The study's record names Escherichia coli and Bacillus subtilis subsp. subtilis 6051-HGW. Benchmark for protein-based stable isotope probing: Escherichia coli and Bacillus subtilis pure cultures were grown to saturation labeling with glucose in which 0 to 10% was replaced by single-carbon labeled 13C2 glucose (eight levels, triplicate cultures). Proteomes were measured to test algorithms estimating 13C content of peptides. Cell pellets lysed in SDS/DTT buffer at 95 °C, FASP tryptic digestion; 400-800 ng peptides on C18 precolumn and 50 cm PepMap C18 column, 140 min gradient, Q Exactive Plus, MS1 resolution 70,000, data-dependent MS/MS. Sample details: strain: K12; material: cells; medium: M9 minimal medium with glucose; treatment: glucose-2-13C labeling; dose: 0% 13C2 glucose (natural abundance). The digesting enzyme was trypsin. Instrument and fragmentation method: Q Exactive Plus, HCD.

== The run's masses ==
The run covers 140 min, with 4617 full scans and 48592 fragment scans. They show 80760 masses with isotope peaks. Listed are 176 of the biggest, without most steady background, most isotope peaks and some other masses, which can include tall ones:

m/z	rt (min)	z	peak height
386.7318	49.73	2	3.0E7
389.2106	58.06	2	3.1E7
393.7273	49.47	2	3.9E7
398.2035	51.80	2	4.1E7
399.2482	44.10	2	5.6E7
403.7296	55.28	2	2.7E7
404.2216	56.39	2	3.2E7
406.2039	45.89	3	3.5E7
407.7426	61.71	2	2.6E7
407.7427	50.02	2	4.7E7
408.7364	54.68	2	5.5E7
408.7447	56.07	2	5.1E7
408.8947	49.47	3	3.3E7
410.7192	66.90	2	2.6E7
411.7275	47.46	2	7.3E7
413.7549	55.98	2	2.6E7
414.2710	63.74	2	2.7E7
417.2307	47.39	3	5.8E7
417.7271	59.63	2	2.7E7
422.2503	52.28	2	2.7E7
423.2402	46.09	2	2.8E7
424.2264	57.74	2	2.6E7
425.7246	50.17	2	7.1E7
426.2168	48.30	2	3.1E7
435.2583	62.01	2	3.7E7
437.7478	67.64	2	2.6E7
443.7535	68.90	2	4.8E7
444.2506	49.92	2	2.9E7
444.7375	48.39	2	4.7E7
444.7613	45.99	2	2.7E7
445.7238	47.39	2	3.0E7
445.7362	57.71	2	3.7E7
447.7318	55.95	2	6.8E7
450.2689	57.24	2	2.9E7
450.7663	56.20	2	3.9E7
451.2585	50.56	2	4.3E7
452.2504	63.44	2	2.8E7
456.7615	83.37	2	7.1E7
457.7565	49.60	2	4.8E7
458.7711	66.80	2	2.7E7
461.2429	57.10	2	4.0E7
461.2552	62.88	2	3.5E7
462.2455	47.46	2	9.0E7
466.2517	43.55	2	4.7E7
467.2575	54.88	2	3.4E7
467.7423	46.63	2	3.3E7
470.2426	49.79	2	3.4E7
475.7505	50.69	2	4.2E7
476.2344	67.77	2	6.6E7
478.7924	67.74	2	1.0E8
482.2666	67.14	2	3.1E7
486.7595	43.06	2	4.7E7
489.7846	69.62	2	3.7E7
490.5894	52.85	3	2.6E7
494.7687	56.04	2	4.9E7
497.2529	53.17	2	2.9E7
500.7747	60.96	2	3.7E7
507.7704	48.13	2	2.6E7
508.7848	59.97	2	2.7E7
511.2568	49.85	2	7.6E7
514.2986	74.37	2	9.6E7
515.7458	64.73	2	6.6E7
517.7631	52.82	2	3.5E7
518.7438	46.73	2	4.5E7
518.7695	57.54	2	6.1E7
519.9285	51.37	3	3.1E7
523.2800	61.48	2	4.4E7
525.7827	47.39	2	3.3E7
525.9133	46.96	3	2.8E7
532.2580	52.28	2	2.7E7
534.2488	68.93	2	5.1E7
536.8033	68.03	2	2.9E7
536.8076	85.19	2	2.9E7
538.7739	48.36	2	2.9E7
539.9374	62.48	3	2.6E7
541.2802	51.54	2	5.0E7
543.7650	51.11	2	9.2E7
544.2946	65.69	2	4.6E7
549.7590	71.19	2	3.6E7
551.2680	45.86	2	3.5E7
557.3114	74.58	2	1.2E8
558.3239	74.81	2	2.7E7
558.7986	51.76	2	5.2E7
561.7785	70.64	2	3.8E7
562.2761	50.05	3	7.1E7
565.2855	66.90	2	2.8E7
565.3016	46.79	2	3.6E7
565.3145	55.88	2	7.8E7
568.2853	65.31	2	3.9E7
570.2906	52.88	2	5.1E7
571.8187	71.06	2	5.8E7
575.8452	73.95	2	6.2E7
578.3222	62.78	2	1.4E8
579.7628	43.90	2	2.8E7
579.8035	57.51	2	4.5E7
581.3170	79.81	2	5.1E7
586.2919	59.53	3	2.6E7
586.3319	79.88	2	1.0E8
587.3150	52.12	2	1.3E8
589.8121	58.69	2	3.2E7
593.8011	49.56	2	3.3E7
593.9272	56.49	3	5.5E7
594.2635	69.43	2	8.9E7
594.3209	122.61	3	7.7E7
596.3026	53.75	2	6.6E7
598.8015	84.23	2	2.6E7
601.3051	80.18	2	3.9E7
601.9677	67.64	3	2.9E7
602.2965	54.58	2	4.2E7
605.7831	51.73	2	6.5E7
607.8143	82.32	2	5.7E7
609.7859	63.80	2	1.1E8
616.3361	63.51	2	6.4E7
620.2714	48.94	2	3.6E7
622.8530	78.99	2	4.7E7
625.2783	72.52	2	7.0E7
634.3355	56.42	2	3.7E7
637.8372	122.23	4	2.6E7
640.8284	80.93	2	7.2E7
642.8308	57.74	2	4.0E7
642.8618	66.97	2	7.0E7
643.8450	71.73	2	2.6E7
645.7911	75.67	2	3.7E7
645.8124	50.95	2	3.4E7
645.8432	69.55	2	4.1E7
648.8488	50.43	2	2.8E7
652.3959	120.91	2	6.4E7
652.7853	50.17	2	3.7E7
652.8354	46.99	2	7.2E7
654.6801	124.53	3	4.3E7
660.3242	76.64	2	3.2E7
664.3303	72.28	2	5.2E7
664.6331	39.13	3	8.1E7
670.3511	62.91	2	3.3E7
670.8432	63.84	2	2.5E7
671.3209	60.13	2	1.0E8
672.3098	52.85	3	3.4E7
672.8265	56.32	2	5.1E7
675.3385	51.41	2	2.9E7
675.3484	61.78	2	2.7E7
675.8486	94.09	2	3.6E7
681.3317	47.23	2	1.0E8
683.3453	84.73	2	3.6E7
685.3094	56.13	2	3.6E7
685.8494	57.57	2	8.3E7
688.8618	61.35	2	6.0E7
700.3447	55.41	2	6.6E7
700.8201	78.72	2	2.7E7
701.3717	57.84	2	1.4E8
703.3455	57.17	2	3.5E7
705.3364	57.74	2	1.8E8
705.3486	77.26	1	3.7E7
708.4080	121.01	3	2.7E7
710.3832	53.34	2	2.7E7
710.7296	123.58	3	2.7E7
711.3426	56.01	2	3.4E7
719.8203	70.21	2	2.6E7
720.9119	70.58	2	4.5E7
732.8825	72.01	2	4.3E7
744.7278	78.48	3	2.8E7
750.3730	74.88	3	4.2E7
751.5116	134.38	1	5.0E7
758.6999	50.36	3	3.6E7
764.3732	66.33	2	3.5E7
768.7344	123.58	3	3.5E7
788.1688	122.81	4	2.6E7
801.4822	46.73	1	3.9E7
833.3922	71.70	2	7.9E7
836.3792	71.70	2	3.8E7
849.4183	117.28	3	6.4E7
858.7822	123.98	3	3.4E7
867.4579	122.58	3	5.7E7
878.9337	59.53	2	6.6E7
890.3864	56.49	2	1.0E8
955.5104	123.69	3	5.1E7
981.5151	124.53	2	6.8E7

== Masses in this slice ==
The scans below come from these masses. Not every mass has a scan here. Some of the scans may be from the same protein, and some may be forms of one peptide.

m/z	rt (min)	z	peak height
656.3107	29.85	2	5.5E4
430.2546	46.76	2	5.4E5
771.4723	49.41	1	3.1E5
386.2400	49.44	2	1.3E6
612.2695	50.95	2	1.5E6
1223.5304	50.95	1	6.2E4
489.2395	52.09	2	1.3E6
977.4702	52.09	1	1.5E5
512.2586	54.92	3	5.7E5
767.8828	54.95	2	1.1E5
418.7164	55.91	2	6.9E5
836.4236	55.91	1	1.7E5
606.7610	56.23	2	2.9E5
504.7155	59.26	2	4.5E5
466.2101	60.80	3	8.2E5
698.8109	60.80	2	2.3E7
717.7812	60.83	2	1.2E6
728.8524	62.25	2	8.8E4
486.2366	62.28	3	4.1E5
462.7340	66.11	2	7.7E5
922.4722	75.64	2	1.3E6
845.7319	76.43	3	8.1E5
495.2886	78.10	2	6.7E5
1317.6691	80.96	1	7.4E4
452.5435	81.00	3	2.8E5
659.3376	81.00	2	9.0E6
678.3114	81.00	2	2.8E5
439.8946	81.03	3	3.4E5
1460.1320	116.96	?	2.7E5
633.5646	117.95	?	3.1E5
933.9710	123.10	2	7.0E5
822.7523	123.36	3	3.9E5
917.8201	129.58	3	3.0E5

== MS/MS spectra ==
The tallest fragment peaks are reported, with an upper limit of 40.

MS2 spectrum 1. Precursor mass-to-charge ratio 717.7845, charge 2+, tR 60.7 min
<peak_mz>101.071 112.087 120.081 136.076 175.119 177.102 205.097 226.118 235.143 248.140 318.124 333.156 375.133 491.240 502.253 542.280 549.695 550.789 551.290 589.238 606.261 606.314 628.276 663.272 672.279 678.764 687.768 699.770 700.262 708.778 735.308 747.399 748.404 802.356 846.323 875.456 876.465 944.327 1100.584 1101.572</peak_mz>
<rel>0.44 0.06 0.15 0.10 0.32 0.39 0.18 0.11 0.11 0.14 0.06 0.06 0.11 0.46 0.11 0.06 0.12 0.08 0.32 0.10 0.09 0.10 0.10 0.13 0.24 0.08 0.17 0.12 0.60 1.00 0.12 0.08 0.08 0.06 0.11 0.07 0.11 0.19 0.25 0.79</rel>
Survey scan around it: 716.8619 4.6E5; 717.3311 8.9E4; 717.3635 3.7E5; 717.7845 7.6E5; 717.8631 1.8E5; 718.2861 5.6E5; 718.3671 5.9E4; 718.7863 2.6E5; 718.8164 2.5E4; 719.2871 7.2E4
Plausible peptides:
1) YVGNIDEDGVC(+57.02)R + a calcium ion in place of two protons (+37.947 Da) (site open) (0.40)
2) something unlisted (0.60)
From: Bifunctional aspartokinase/homoserine dehydrogenase 1 (thrA, P00561), if the peptide is right
Peak labels:
| m/z | ion |
|---|---|
| 175.119 | y1 |
| 491.240 | y4 |
| 606.261 | y5 |
| 735.308 | y6 |
| 700.262 | b6 |
| 944.327 | b8 |
| 318.124 | y2-NH3 |
| 589.238 | y5-NH3 |
| 549.695 | y9-NH3^2 |
| 235.143 | a2 |
| 708.778 | precursor-H2O^2 |
| 112.087 | imm. R-NH3 |
| 136.076 | imm. Y |

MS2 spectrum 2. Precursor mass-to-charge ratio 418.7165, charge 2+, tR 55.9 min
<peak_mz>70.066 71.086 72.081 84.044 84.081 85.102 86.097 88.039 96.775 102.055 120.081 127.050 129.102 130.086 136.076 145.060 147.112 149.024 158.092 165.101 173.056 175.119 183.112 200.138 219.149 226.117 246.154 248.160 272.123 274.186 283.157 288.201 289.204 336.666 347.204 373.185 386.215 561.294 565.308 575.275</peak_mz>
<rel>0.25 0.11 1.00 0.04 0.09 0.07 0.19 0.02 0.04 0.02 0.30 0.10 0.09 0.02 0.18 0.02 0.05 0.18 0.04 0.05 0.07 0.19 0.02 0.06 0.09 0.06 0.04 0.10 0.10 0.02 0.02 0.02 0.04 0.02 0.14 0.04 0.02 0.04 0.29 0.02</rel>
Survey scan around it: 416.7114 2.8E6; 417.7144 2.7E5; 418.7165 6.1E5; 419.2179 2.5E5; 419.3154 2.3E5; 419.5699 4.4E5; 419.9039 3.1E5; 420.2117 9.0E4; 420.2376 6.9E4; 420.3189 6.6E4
Plausible peptides:
1) GDVFATAR (0.95)
From: Cyclic pyranopterin monophosphate synthase (moaC, P0A740)
Peak labels:
| m/z | ion |
|---|---|
| 175.119 | y1 |
| 246.154 | y2 |
| 347.204 | y3 |
| 565.308 | y5 |
| 283.157 | y5^2 |
| 173.056 | b2 |
| 272.123 | b3 |
| 158.092 | y1-NH3 |
| 145.060 | a2 |
| 72.081 | imm. V |
| 88.039 | imm. D |
| 120.081 | imm. F |

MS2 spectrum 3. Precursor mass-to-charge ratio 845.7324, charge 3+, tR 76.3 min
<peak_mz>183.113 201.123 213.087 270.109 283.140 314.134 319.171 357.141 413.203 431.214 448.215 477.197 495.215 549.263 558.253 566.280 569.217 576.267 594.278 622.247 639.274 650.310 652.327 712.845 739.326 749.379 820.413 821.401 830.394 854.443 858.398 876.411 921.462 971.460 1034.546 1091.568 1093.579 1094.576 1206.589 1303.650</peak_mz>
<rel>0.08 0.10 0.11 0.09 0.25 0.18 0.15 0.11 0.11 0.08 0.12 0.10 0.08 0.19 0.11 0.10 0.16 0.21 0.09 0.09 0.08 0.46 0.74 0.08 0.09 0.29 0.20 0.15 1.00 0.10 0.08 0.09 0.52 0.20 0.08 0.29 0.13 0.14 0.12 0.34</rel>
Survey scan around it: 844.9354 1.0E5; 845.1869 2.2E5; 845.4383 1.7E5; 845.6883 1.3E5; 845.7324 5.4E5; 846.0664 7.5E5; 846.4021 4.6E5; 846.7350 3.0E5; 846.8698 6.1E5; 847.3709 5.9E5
Plausible peptides: unassigned

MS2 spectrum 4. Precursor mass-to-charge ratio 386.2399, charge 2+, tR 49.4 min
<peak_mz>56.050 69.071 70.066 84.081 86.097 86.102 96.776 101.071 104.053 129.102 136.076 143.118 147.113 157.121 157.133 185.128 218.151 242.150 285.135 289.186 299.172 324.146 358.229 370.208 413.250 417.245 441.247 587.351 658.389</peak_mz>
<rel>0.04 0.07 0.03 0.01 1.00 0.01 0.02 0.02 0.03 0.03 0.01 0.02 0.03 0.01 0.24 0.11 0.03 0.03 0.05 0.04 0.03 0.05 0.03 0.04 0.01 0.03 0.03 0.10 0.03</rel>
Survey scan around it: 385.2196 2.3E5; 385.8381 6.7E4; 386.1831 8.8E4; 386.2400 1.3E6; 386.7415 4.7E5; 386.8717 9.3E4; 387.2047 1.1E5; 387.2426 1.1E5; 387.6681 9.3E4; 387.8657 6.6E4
Plausible peptides:
1) IAGIQAAK (0.99)
From: Cyclic pyranopterin monophosphate synthase (moaC, P0A740)
Peak labels:
| m/z | ion |
|---|---|
| 147.113 | y1 |
| 218.151 | y2 |
| 289.186 | y3 |
| 417.245 | y4 |
| 587.351 | y6 |
| 658.389 | y7 |
| 185.128 | b2 |
| 242.150 | b3 |
| 129.102 | y1-H2O |
| 157.133 | a2 |
| 299.172 | internal-GIQ |
| 370.208 | internal-AGIQ |
| 84.081 | imm. K-NH3 |
| 86.097 | imm. L/I |
| 101.071 | imm. Q |

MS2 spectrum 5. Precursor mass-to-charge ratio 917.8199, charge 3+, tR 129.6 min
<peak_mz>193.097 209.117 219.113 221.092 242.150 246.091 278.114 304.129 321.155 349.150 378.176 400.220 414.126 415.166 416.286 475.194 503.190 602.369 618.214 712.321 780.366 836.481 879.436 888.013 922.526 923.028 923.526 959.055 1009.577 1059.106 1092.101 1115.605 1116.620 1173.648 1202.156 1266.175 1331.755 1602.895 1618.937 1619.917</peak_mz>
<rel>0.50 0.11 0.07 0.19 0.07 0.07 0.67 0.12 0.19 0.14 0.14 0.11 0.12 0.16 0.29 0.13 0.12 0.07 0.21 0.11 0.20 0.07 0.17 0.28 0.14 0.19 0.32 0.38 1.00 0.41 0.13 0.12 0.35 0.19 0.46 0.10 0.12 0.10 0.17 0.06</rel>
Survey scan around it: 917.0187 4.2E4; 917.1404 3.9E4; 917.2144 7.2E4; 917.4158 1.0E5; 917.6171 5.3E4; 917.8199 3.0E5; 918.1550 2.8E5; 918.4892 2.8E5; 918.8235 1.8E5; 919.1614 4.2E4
Plausible peptides:
1) GYGAGNDVTAAGVFADLLRTLSWKLGV (0.99)
From: Bifunctional aspartokinase/homoserine dehydrogenase 1 (thrA, P00561)
Peak labels:
| m/z | ion |
|---|---|
| 416.286 | y4 |
| 602.369 | y5 |
| 1618.937 | y14 |
| 888.013 | y16^2 |
| 923.526 | y17^2 |
| 959.055 | y18^2 |
| 1009.577 | y19^2 |
| 1059.106 | y20^2 |
| 1116.620 | y21^2 |
| 1173.648 | y22^2 |
| 1202.156 | y23^2 |
| 1266.175 | y25^2 |
| 221.092 | b2 |
| 278.114 | b3 |
| 349.150 | b4 |
| 503.190 | b6-NH3 |
| 618.214 | b7-NH3 |
| 193.097 | a2 |
| 321.155 | a4 |
| 219.113 | internal-FA |

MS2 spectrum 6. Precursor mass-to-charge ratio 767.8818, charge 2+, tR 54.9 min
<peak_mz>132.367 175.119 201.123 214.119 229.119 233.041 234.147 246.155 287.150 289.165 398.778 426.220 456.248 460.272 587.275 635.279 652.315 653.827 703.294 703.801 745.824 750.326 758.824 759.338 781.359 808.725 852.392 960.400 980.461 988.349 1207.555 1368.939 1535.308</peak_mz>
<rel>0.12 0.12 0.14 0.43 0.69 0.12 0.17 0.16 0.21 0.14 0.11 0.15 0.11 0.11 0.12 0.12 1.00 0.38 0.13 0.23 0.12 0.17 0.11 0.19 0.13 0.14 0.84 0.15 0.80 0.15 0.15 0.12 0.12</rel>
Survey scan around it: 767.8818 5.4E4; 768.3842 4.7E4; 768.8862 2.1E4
Plausible peptides:
1) VEVNLQAEPEHNR (0.99)
From: Cyclic pyranopterin monophosphate synthase (moaC, P0A740)
Peak labels:
| m/z | ion |
|---|---|
| 175.119 | y1 |
| 289.165 | y2 |
| 426.220 | y3 |
| 652.315 | y5 |
| 781.359 | y6 |
| 852.392 | y7 |
| 980.461 | y8 |
| 653.827 | y11^2 |
| 229.119 | b2 |
| 201.123 | a2 |
| 214.119 | internal-VN |
| 456.248 | internal-EVNL |

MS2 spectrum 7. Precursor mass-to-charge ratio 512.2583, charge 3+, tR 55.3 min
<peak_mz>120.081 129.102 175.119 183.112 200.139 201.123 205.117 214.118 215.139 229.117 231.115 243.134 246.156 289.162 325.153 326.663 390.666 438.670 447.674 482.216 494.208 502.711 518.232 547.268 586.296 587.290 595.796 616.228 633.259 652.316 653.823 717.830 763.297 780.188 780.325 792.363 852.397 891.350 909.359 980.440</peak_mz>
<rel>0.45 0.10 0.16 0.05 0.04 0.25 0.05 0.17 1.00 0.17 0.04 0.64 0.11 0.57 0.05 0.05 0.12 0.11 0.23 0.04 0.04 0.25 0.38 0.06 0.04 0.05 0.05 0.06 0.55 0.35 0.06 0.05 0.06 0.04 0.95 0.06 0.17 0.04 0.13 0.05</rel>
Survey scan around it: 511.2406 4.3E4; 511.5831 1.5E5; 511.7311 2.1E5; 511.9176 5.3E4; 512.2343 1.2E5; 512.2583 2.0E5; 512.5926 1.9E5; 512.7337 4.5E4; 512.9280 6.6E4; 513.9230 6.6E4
Same neutral mass as scan 6, at another charge and at about the same time. The peaks in common include scan 6's b2, y1, y2, y5, y7, y8 and y11^2.
Plausible peptides:
1) VEVNLQAEPEHNR (0.99)
From: Cyclic pyranopterin monophosphate synthase (moaC, P0A740)
Peak labels:
| m/z | ion |
|---|---|
| 175.119 | y1 |
| 289.162 | y2 |
| 652.316 | y5 |
| 326.663 | y5^2 |
| 852.397 | y7 |
| 980.440 | y8 |
| 547.268 | y9^2 |
| 653.823 | y11^2 |
| 229.117 | b2 |
| 482.216 | y8-NH3^2 |
| 201.123 | a2 |

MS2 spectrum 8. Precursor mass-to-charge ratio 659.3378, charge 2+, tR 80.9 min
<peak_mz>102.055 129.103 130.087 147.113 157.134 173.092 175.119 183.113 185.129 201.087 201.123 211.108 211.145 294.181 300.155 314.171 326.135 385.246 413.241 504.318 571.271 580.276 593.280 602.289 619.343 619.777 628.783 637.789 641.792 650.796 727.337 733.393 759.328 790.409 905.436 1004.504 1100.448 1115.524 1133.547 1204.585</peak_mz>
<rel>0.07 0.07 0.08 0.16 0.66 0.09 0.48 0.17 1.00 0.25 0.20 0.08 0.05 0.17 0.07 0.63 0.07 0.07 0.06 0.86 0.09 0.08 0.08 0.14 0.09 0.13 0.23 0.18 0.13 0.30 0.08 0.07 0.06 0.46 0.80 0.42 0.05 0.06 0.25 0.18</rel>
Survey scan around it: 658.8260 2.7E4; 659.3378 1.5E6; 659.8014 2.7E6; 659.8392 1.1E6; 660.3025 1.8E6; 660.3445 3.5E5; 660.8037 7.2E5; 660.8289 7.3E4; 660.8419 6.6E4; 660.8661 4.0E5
Plausible peptides:
1) IAEVDGNDPLFK (0.99)
From: Bifunctional aspartokinase/homoserine dehydrogenase 1 (thrA, P00561)
Peak labels:
| m/z | ion |
|---|---|
| 147.113 | y1 |
| 294.181 | y2 |
| 504.318 | y4 |
| 619.343 | y5 |
| 733.393 | y6 |
| 790.409 | y7 |
| 905.436 | y8 |
| 1004.504 | y9 |
| 1133.547 | y10 |
| 1204.585 | y11 |
| 185.129 | b2 |
| 314.171 | b3 |
| 413.241 | b4 |
| 129.103 | y1-H2O |
| 130.087 | y1-NH3 |
| 157.134 | a2 |
| 385.246 | a4 |
| 173.092 | internal-AE-CO |
| 201.087 | internal-AE |
| 211.145 | internal-PL |
| 300.155 | internal-AEV |
| 102.055 | imm. E |

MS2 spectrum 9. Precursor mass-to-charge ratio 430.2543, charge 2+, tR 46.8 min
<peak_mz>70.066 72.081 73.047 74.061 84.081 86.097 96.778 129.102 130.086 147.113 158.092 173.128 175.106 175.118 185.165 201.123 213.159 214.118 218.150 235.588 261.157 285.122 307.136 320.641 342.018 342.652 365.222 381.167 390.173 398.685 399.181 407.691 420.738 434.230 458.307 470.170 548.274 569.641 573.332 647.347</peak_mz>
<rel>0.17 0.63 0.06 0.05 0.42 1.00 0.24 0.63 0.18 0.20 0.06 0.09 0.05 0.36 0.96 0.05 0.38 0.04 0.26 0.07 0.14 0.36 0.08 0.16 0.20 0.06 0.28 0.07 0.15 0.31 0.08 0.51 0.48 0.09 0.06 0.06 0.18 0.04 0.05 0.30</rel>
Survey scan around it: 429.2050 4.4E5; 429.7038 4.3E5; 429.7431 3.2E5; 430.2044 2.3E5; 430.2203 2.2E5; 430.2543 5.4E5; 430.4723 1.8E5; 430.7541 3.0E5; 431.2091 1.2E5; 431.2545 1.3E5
Plausible peptides:
1) LVVNSATR (0.70)
2) something unlisted (0.30)
From: Aminomethyltransferase (gcvT, Q8XD32), if the peptide is right
Peak labels:
| m/z | ion |
|---|---|
| 175.118 | y1 |
| 434.230 | y4 |
| 548.274 | y5 |
| 647.347 | y6 |
| 213.159 | b2 |
| 158.092 | y1-NH3 |
| 185.165 | a2 |
| 214.118 | internal-VN |
| 72.081 | imm. V |
| 74.061 | imm. T |
| 86.097 | imm. L/I |

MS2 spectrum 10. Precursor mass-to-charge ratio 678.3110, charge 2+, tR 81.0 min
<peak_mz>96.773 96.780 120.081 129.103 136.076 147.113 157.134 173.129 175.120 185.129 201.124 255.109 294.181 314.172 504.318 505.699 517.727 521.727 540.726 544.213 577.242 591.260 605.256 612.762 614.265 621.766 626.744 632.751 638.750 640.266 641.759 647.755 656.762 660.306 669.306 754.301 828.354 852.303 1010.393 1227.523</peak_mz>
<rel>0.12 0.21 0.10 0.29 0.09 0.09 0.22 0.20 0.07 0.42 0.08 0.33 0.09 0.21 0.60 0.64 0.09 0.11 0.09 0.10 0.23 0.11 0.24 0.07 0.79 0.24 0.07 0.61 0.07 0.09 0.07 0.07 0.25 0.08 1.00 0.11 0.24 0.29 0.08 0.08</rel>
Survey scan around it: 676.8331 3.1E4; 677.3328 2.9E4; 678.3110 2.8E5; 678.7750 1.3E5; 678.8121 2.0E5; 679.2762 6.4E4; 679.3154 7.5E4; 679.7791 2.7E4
Against scan 8, the neutral mass is about 37.95 Da heavier. Recurring here: that scan's b2, b3, y1, y2 and y4. Moved by the same mass: scan 8's y7 to 828.354.
Plausible peptides:
1) IAEVDGNDPLFK, carrying a calcium ion in place of two protons (+37.947 Da) at an undetermined site (0.90)
From: Bifunctional aspartokinase/homoserine dehydrogenase 1 (thrA, P00561)
Peak labels:
| m/z | ion |
|---|---|
| 147.113 | y1 |
| 294.181 | y2 |
| 504.318 | y4 |
| 828.354 | y7 |
| 521.727 | y9^2 |
| 621.766 | y11^2 |
| 185.129 | b2 |
| 314.172 | b3 |
| 852.303 | b8 |
| 129.103 | y1-H2O |
| 640.266 | y5-NH3 |
| 754.301 | y6-NH3 |
| 577.242 | y10-H2O^2 |
| 612.762 | y11-H2O^2 |
| 157.134 | a2 |
| 669.306 | precursor-H2O^2 |
| 120.081 | imm. F |

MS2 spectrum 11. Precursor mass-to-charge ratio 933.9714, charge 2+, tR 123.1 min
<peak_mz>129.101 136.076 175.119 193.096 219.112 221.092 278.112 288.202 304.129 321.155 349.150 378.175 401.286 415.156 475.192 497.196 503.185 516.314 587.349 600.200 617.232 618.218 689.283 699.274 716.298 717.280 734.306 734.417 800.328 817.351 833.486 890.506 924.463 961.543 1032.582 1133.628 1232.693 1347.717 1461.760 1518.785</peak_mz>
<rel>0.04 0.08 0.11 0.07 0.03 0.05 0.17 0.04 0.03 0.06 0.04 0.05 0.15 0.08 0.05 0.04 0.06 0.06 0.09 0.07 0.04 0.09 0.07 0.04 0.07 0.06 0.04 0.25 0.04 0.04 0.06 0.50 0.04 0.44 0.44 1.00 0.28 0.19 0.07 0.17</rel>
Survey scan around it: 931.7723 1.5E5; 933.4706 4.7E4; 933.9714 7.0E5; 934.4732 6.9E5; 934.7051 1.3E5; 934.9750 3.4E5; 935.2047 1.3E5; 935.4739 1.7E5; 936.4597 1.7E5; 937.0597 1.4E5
Relative to scan 5, this peptide measures about 884.51 Da lighter. The peaks in common include that scan's b2, b3 and b4. Moved by the same mass: scan 5's y14 to 734.417 (y6 here).
Plausible peptides:
1) GYGAGNDVTAAGVFADLLR (0.99)
From: Bifunctional aspartokinase/homoserine dehydrogenase 1 (thrA, P00561)
Peak labels:
| m/z | ion |
|---|---|
| 175.119 | y1 |
| 288.202 | y2 |
| 401.286 | y3 |
| 516.314 | y4 |
| 587.349 | y5 |
| 734.417 | y6 |
| 833.486 | y7 |
| 890.506 | y8 |
| 961.543 | y9 |
| 1032.582 | y10 |
| 1133.628 | y11 |
| 1232.693 | y12 |
| 1347.717 | y13 |
| 1461.760 | y14 |
| 1518.785 | y15 |
| 221.092 | b2 |
| 278.112 | b3 |
| 349.150 | b4 |
| 734.306 | b8 |
| 503.185 | b6-NH3 |
| 617.232 | b7-H2O |
| 618.218 | b7-NH3 |
| 716.298 | b8-H2O |
| 717.280 | b8-NH3 |
| 817.351 | b9-H2O |
| 193.096 | a2 |
| 321.155 | a4 |
| 219.112 | internal-FA |
| 136.076 | imm. Y |

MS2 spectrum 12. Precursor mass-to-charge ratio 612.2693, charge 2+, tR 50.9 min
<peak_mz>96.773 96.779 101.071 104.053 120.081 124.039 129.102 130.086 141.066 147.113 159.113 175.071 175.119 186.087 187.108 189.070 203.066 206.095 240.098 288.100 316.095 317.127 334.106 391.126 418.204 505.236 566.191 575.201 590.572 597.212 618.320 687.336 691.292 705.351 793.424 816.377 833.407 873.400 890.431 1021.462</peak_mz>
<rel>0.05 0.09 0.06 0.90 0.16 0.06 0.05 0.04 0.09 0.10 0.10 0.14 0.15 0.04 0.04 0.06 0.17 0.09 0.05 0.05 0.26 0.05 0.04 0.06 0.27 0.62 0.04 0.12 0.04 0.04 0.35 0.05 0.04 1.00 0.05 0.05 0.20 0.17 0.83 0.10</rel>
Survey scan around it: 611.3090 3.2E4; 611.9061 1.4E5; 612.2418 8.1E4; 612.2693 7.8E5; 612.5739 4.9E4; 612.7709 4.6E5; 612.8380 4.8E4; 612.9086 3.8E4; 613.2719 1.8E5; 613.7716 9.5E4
Plausible peptides:
1) DSMGQSLSGGER (0.99)
From: Lipopolysaccharide export system ATP-binding protein LptB (lptB, P0A9V3)
Peak labels:
| m/z | ion |
|---|---|
| 175.119 | y1 |
| 418.204 | y4 |
| 505.236 | y5 |
| 618.320 | y6 |
| 705.351 | y7 |
| 833.407 | y8 |
| 890.431 | y9 |
| 1021.462 | y10 |
| 203.066 | b2 |
| 334.106 | b3 |
| 391.126 | b4 |
| 687.336 | y7-H2O |
| 816.377 | y8-NH3 |
| 873.400 | y9-NH3 |
| 316.095 | b3-H2O |
| 175.071 | a2 |
| 186.087 | internal-GQ |
| 189.070 | internal-MG |
| 317.127 | internal-MGQ |
| 101.071 | imm. Q |
| 104.053 | imm. M |

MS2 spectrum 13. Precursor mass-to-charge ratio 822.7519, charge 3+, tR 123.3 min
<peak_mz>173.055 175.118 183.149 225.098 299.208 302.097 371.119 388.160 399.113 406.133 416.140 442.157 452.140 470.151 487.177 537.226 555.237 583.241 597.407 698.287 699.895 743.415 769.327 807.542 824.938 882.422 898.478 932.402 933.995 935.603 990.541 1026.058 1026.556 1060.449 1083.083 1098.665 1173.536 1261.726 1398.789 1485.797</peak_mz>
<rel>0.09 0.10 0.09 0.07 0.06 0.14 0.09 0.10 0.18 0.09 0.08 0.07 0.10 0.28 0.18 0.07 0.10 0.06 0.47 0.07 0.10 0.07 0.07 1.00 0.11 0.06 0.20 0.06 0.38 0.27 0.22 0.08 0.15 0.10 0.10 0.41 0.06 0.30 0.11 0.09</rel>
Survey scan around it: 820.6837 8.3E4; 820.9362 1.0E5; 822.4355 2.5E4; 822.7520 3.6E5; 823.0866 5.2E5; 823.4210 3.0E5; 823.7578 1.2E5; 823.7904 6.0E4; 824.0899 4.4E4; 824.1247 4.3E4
Plausible peptides:
1) N(+0.98)GENALAFYSHYYQPLPLVLR (0.90)
From: Bifunctional aspartokinase/homoserine dehydrogenase 1 (thrA, P00561)
Peak labels:
| m/z | ion |
|---|---|
| 175.118 | y1 |
| 597.407 | y5 |
| 299.208 | y5^2 |
| 807.542 | y7 |
| 935.603 | y8 |
| 1098.665 | y9 |
| 1261.726 | y10 |
| 1398.789 | y11 |
| 699.895 | y11^2 |
| 743.415 | y12^2 |
| 824.938 | y13^2 |
| 898.478 | y14^2 |
| 933.995 | y15^2 |
| 990.541 | y16^2 |
| 1026.058 | y17^2 |
| 1083.083 | y18^2 |
| 173.055 | b2 |
| 302.097 | b3 |
| 416.140 | b4 |
| 487.177 | b5 |
| 399.113 | b4-NH3 |
| 470.151 | b5-NH3 |
| 225.098 | internal-SH |
| 388.160 | internal-YSH |
| 1026.556 | y17^2 M+1 |

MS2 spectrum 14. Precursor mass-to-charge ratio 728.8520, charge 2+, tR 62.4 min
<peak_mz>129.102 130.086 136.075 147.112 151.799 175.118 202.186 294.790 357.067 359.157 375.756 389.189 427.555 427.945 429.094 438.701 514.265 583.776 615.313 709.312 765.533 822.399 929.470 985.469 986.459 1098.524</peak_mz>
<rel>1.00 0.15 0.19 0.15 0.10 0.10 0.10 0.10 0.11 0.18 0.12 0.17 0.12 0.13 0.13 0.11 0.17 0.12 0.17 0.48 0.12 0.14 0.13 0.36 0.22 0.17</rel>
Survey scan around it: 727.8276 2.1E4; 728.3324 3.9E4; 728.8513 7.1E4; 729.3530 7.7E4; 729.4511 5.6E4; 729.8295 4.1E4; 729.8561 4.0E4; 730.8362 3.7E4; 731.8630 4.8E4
Plausible peptides:
1) KDDLYLSSEQMK (0.90)
From: Ribonuclease R (rnr, P21499)
Peak labels:
| m/z | ion |
|---|---|
| 147.112 | y1 |
| 709.312 | y6 |
| 822.399 | y7 |
| 985.469 | y8 |
| 359.157 | b3 |
| 129.102 | y1-H2O |
| 130.086 | y1-NH3 |
| 389.189 | y3-NH3 |
| 136.075 | imm. Y |

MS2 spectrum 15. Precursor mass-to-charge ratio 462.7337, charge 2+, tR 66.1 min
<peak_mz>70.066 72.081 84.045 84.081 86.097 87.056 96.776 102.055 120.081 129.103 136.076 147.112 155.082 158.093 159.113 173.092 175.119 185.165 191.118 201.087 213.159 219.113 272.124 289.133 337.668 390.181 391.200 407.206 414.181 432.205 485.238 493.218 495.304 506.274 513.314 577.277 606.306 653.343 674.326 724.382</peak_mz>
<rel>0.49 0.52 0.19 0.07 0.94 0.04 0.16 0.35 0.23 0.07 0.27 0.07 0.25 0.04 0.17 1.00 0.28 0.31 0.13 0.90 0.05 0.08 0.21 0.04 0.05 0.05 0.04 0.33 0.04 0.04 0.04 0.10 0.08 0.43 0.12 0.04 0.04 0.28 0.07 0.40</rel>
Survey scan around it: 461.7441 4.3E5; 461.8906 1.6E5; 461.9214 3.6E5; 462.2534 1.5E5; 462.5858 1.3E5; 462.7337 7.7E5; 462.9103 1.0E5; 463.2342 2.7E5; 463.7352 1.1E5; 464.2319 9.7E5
Plausible peptides:
1) AEAFVTMR (0.99)
From: Cyclic pyranopterin monophosphate synthase (moaC, P0A740)
Peak labels:
| m/z | ion |
|---|---|
| 175.119 | y1 |
| 407.206 | y3 |
| 506.274 | y4 |
| 653.343 | y5 |
| 724.382 | y6 |
| 201.087 | b2 |
| 272.124 | b3 |
| 158.093 | y1-NH3 |
| 289.133 | y2-NH3 |
| 390.181 | y3-NH3 |
| 173.092 | a2 |
| 191.118 | internal-AF-CO |
| 219.113 | internal-AF |
| 72.081 | imm. V |
| 84.045 | imm. E-H2O |
| 102.055 | imm. E |
| 120.081 | imm. F |

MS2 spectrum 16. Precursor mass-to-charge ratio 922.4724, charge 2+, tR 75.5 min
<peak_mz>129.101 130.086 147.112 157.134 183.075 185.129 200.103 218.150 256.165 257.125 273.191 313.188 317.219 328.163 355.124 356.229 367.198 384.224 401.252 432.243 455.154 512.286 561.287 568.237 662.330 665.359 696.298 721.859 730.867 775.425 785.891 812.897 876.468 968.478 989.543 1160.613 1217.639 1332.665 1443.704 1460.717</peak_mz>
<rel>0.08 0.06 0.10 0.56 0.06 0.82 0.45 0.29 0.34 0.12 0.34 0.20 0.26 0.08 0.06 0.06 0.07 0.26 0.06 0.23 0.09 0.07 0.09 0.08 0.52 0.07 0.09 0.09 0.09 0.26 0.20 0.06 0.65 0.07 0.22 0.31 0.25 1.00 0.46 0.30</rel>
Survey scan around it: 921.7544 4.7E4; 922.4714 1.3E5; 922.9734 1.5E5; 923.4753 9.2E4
Plausible peptides: unknown

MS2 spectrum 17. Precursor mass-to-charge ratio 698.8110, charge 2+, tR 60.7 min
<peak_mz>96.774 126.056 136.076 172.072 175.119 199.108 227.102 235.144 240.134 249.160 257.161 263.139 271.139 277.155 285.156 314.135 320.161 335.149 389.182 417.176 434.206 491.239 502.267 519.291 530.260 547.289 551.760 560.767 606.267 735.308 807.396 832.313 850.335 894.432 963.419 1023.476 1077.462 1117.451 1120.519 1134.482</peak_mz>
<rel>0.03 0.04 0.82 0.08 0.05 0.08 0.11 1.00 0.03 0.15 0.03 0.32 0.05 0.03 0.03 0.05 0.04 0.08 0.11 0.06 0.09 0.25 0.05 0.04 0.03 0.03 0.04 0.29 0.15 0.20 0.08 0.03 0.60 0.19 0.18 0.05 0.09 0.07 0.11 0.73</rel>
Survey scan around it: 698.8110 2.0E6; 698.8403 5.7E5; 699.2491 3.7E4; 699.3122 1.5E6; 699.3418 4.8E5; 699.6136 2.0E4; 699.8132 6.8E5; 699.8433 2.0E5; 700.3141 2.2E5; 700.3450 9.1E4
Plausible peptides:
1) YVGNIDEDGVC(+57.02)R (0.99)
From: Bifunctional aspartokinase/homoserine dehydrogenase 1 (thrA, P00561)
Peak labels:
| m/z | ion |
|---|---|
| 175.119 | y1 |
| 335.149 | y2 |
| 491.239 | y4 |
| 606.267 | y5 |
| 735.308 | y6 |
| 850.335 | y7 |
| 1077.462 | y9 |
| 1134.482 | y10 |
| 263.139 | b2 |
| 320.161 | b3 |
| 434.206 | b4 |
| 547.289 | b5 |
| 1117.451 | y10-NH3 |
| 417.176 | b4-NH3 |
| 530.260 | b5-NH3 |
| 235.144 | a2 |
| 519.291 | a5 |
| 172.072 | internal-GN |
| 271.139 | internal-VGN |
| 285.156 | internal-GNI |
| 136.076 | imm. Y |
Likely co-fragmented peptide: YLPESPNQYASK [z=2] - b2 277.155, y7 807.396, y8 894.432, y9 1023.476, y10 1120.519

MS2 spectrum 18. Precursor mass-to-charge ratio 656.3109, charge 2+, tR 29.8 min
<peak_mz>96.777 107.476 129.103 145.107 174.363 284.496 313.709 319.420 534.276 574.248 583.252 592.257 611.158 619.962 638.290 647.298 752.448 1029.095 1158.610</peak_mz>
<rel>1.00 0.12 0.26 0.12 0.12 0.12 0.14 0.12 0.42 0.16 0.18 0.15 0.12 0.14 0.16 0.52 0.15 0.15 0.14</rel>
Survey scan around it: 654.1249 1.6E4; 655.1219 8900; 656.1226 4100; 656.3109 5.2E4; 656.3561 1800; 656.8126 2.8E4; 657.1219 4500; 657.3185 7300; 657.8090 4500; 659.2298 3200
Plausible peptides: unidentified

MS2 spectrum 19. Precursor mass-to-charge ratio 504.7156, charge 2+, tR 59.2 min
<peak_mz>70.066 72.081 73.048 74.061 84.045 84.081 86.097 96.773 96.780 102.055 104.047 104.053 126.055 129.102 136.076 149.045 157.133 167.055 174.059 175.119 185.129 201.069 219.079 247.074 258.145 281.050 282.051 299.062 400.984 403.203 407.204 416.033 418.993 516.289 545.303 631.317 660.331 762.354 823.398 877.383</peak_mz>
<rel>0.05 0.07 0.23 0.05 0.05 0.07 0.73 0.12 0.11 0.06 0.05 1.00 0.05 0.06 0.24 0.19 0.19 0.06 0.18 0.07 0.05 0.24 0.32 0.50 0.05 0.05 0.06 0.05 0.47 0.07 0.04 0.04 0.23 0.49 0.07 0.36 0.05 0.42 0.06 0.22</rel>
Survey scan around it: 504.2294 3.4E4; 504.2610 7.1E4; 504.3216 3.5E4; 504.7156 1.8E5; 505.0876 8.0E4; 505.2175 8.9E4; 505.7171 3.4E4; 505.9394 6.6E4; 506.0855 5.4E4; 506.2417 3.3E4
Plausible peptides:
1) MDMDLNNR (0.99)
From: Putative double-stranded DNA mimic protein YciU (yciU, P0A8L9)
Peak labels:
| m/z | ion |
|---|---|
| 175.119 | y1 |
| 403.203 | y3 |
| 516.289 | y4 |
| 631.317 | y5 |
| 762.354 | y6 |
| 877.383 | y7 |
| 247.074 | b2 |
| 219.079 | a2 |
| 86.097 | imm. L/I |
| 104.053 | imm. M |

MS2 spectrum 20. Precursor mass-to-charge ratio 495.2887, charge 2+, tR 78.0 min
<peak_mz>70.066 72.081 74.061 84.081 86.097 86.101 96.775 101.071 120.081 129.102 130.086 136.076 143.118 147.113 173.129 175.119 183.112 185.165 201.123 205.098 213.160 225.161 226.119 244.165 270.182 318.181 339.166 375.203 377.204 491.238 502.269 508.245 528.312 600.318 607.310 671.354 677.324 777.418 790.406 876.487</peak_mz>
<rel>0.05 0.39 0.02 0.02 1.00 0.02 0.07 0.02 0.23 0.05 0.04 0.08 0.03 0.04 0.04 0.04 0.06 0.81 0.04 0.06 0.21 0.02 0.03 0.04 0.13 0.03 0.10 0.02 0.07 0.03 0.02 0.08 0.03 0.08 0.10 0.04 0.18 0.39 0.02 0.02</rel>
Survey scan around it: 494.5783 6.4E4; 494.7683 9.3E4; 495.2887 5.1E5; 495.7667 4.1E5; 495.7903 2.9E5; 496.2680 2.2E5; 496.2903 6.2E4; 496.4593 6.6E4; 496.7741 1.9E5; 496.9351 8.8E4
Plausible peptides:
1) LVGLVMTEK (0.99)
From: Aminomethyltransferase (gcvT, Q8XD32)
Peak labels:
| m/z | ion |
|---|---|
| 147.113 | y1 |
| 377.204 | y3 |
| 508.245 | y4 |
| 607.310 | y5 |
| 777.418 | y7 |
| 876.487 | y8 |
| 213.160 | b2 |
| 270.182 | b3 |
| 129.102 | y1-H2O |
| 130.086 | y1-NH3 |
| 185.165 | a2 |
| 72.081 | imm. V |
| 74.061 | imm. T |
| 84.081 | imm. K-NH3 |
| 86.097 | imm. L/I |

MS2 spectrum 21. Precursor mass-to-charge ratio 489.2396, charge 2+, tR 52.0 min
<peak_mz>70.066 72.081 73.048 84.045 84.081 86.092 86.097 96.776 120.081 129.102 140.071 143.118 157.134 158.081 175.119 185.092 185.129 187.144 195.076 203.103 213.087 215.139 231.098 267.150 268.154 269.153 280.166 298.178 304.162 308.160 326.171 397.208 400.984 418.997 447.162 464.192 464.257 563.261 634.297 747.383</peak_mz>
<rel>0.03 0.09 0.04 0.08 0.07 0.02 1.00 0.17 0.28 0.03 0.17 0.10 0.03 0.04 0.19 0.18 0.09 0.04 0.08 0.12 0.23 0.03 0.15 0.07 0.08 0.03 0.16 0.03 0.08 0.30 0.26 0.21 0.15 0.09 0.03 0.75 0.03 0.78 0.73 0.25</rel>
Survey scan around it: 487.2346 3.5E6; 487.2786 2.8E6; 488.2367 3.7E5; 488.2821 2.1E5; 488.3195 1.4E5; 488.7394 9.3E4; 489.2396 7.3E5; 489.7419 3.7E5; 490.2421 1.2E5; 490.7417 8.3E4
Plausible peptides:
1) ETLAVC(+57.02)ER (0.99)
From: Lipopolysaccharide export system ATP-binding protein LptB (lptB, P0A9V3)
Peak labels:
| m/z | ion |
|---|---|
| 175.119 | y1 |
| 304.162 | y2 |
| 464.192 | y3 |
| 563.261 | y4 |
| 634.297 | y5 |
| 747.383 | y6 |
| 231.098 | b2 |
| 447.162 | y3-NH3 |
| 213.087 | b2-H2O |
| 326.171 | b3-H2O |
| 397.208 | b4-H2O |
| 203.103 | a2 |
| 157.134 | internal-LA-CO |
| 185.129 | internal-LA |
| 187.144 | internal-TL-CO |
| 215.139 | internal-TL |
| 72.081 | imm. V |
| 84.045 | imm. E-H2O |
| 86.097 | imm. L/I |

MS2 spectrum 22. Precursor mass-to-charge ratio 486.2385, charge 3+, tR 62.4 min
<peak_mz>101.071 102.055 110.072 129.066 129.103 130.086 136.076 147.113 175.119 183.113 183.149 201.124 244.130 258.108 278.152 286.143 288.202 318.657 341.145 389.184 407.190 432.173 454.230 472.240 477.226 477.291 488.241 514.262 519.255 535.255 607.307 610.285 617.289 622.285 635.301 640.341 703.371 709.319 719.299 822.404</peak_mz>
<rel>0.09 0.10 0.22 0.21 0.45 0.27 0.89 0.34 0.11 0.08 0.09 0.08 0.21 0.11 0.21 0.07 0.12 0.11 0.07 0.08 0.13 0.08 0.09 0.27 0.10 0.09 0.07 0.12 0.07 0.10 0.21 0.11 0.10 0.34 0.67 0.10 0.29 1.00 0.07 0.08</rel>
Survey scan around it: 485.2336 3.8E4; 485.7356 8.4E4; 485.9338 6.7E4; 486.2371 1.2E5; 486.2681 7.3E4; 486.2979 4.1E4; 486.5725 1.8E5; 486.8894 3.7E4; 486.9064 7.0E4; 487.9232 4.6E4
The same neutral mass as scan 14, at another charge and at about the same time. The peaks in common include scan 14's y1, y6 and y7.
Plausible peptides:
1) KDDLYLSSEQMK (0.99)
From: Ribonuclease R (rnr, P21499)
Peak labels:
| m/z | ion |
|---|---|
| 147.113 | y1 |
| 278.152 | y2 |
| 535.255 | y4 |
| 622.285 | y5 |
| 709.319 | y6 |
| 822.404 | y7 |
| 244.130 | b2 |
| 472.240 | b4 |
| 635.301 | b5 |
| 129.103 | y1-H2O |
| 130.086 | y1-NH3 |
| 389.184 | y3-NH3 |
| 341.145 | b3-H2O |
| 454.230 | b4-H2O |
| 617.289 | b5-H2O |
| 607.307 | a5 |
| 183.113 | internal-LS-H2O |
| 201.124 | internal-LS |
| 258.108 | internal-EQ |
| 432.173 | internal-SSEQ |
| 101.071 | imm. Q |
| 102.055 | imm. E |
| 136.076 | imm. Y |

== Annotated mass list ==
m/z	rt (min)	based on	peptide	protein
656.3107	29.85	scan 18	unassigned	-
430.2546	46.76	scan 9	LVVNSATR (uncertain)	gcvT, if the peptide is right
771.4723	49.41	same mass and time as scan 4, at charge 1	IAGIQAAK	moaC
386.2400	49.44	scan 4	IAGIQAAK	moaC
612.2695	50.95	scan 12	DSMGQSLSGGER	lptB
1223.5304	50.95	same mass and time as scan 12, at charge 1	DSMGQSLSGGER	lptB
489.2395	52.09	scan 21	ETLAVC(+57.02)ER	lptB
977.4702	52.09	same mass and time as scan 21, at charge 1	ETLAVC(+57.02)ER	lptB
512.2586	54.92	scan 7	VEVNLQAEPEHNR	moaC
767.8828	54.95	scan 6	VEVNLQAEPEHNR	moaC
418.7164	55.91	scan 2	GDVFATAR	moaC
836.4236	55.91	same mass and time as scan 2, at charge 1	GDVFATAR	moaC
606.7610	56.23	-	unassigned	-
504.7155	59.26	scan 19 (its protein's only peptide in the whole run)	MDMDLNNR	yciU (rests on one peptide)
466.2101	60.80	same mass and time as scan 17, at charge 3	YVGNIDEDGVC(+57.02)R	thrA
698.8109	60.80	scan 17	YVGNIDEDGVC(+57.02)R	thrA
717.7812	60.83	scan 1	YVGNIDEDGVC(+57.02)R and a calcium ion in place of two protons (+37.947 Da), position not fixed by the fragments (only a guess)	thrA, if the peptide is right
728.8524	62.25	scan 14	KDDLYLSSEQMK	rnr
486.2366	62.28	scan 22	KDDLYLSSEQMK	rnr
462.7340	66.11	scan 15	AEAFVTMR	moaC
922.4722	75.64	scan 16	unassigned	-
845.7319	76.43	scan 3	unassigned	-
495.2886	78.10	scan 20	LVGLVMTEK	gcvT
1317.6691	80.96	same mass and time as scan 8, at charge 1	IAEVDGNDPLFK	thrA
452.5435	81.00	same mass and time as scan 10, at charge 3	IAEVDGNDPLFK with a calcium ion in place of two protons (+37.947 Da) (unlocalised)	thrA
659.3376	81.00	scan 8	IAEVDGNDPLFK	thrA
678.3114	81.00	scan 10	IAEVDGNDPLFK with a calcium ion in place of two protons (+37.947 Da); the site is not settled	thrA
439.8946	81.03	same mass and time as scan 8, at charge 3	IAEVDGNDPLFK	thrA
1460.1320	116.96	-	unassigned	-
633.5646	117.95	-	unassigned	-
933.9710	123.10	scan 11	GYGAGNDVTAAGVFADLLR	thrA
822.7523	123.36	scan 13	N(+0.98)GENALAFYSHYYQPLPLVLR	thrA
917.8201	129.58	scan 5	GYGAGNDVTAAGVFADLLRTLSWKLGV	thrA

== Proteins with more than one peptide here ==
- Scans 2, 4, 6, 7 and 15: 4 peptides of Cyclic pyranopterin monophosphate synthase (moaC, P0A740). These scans cover residues 30-37, 52-67 and 84-96 of its 161 residues.
- Scans 5, 8, 10, 11, 13 and 17: 5 peptides of Bifunctional aspartokinase/homoserine dehydrogenase 1 (thrA, P00561). These scans cover residues 745-756, 759-770 and 773-820 of its 820 residues. Scan 1 may belong here too.
- Scans 12 and 21: 2 peptides of Lipopolysaccharide export system ATP-binding protein LptB (lptB, P0A9V3). These scans cover residues 132-143 and 199-206 of its 241 residues.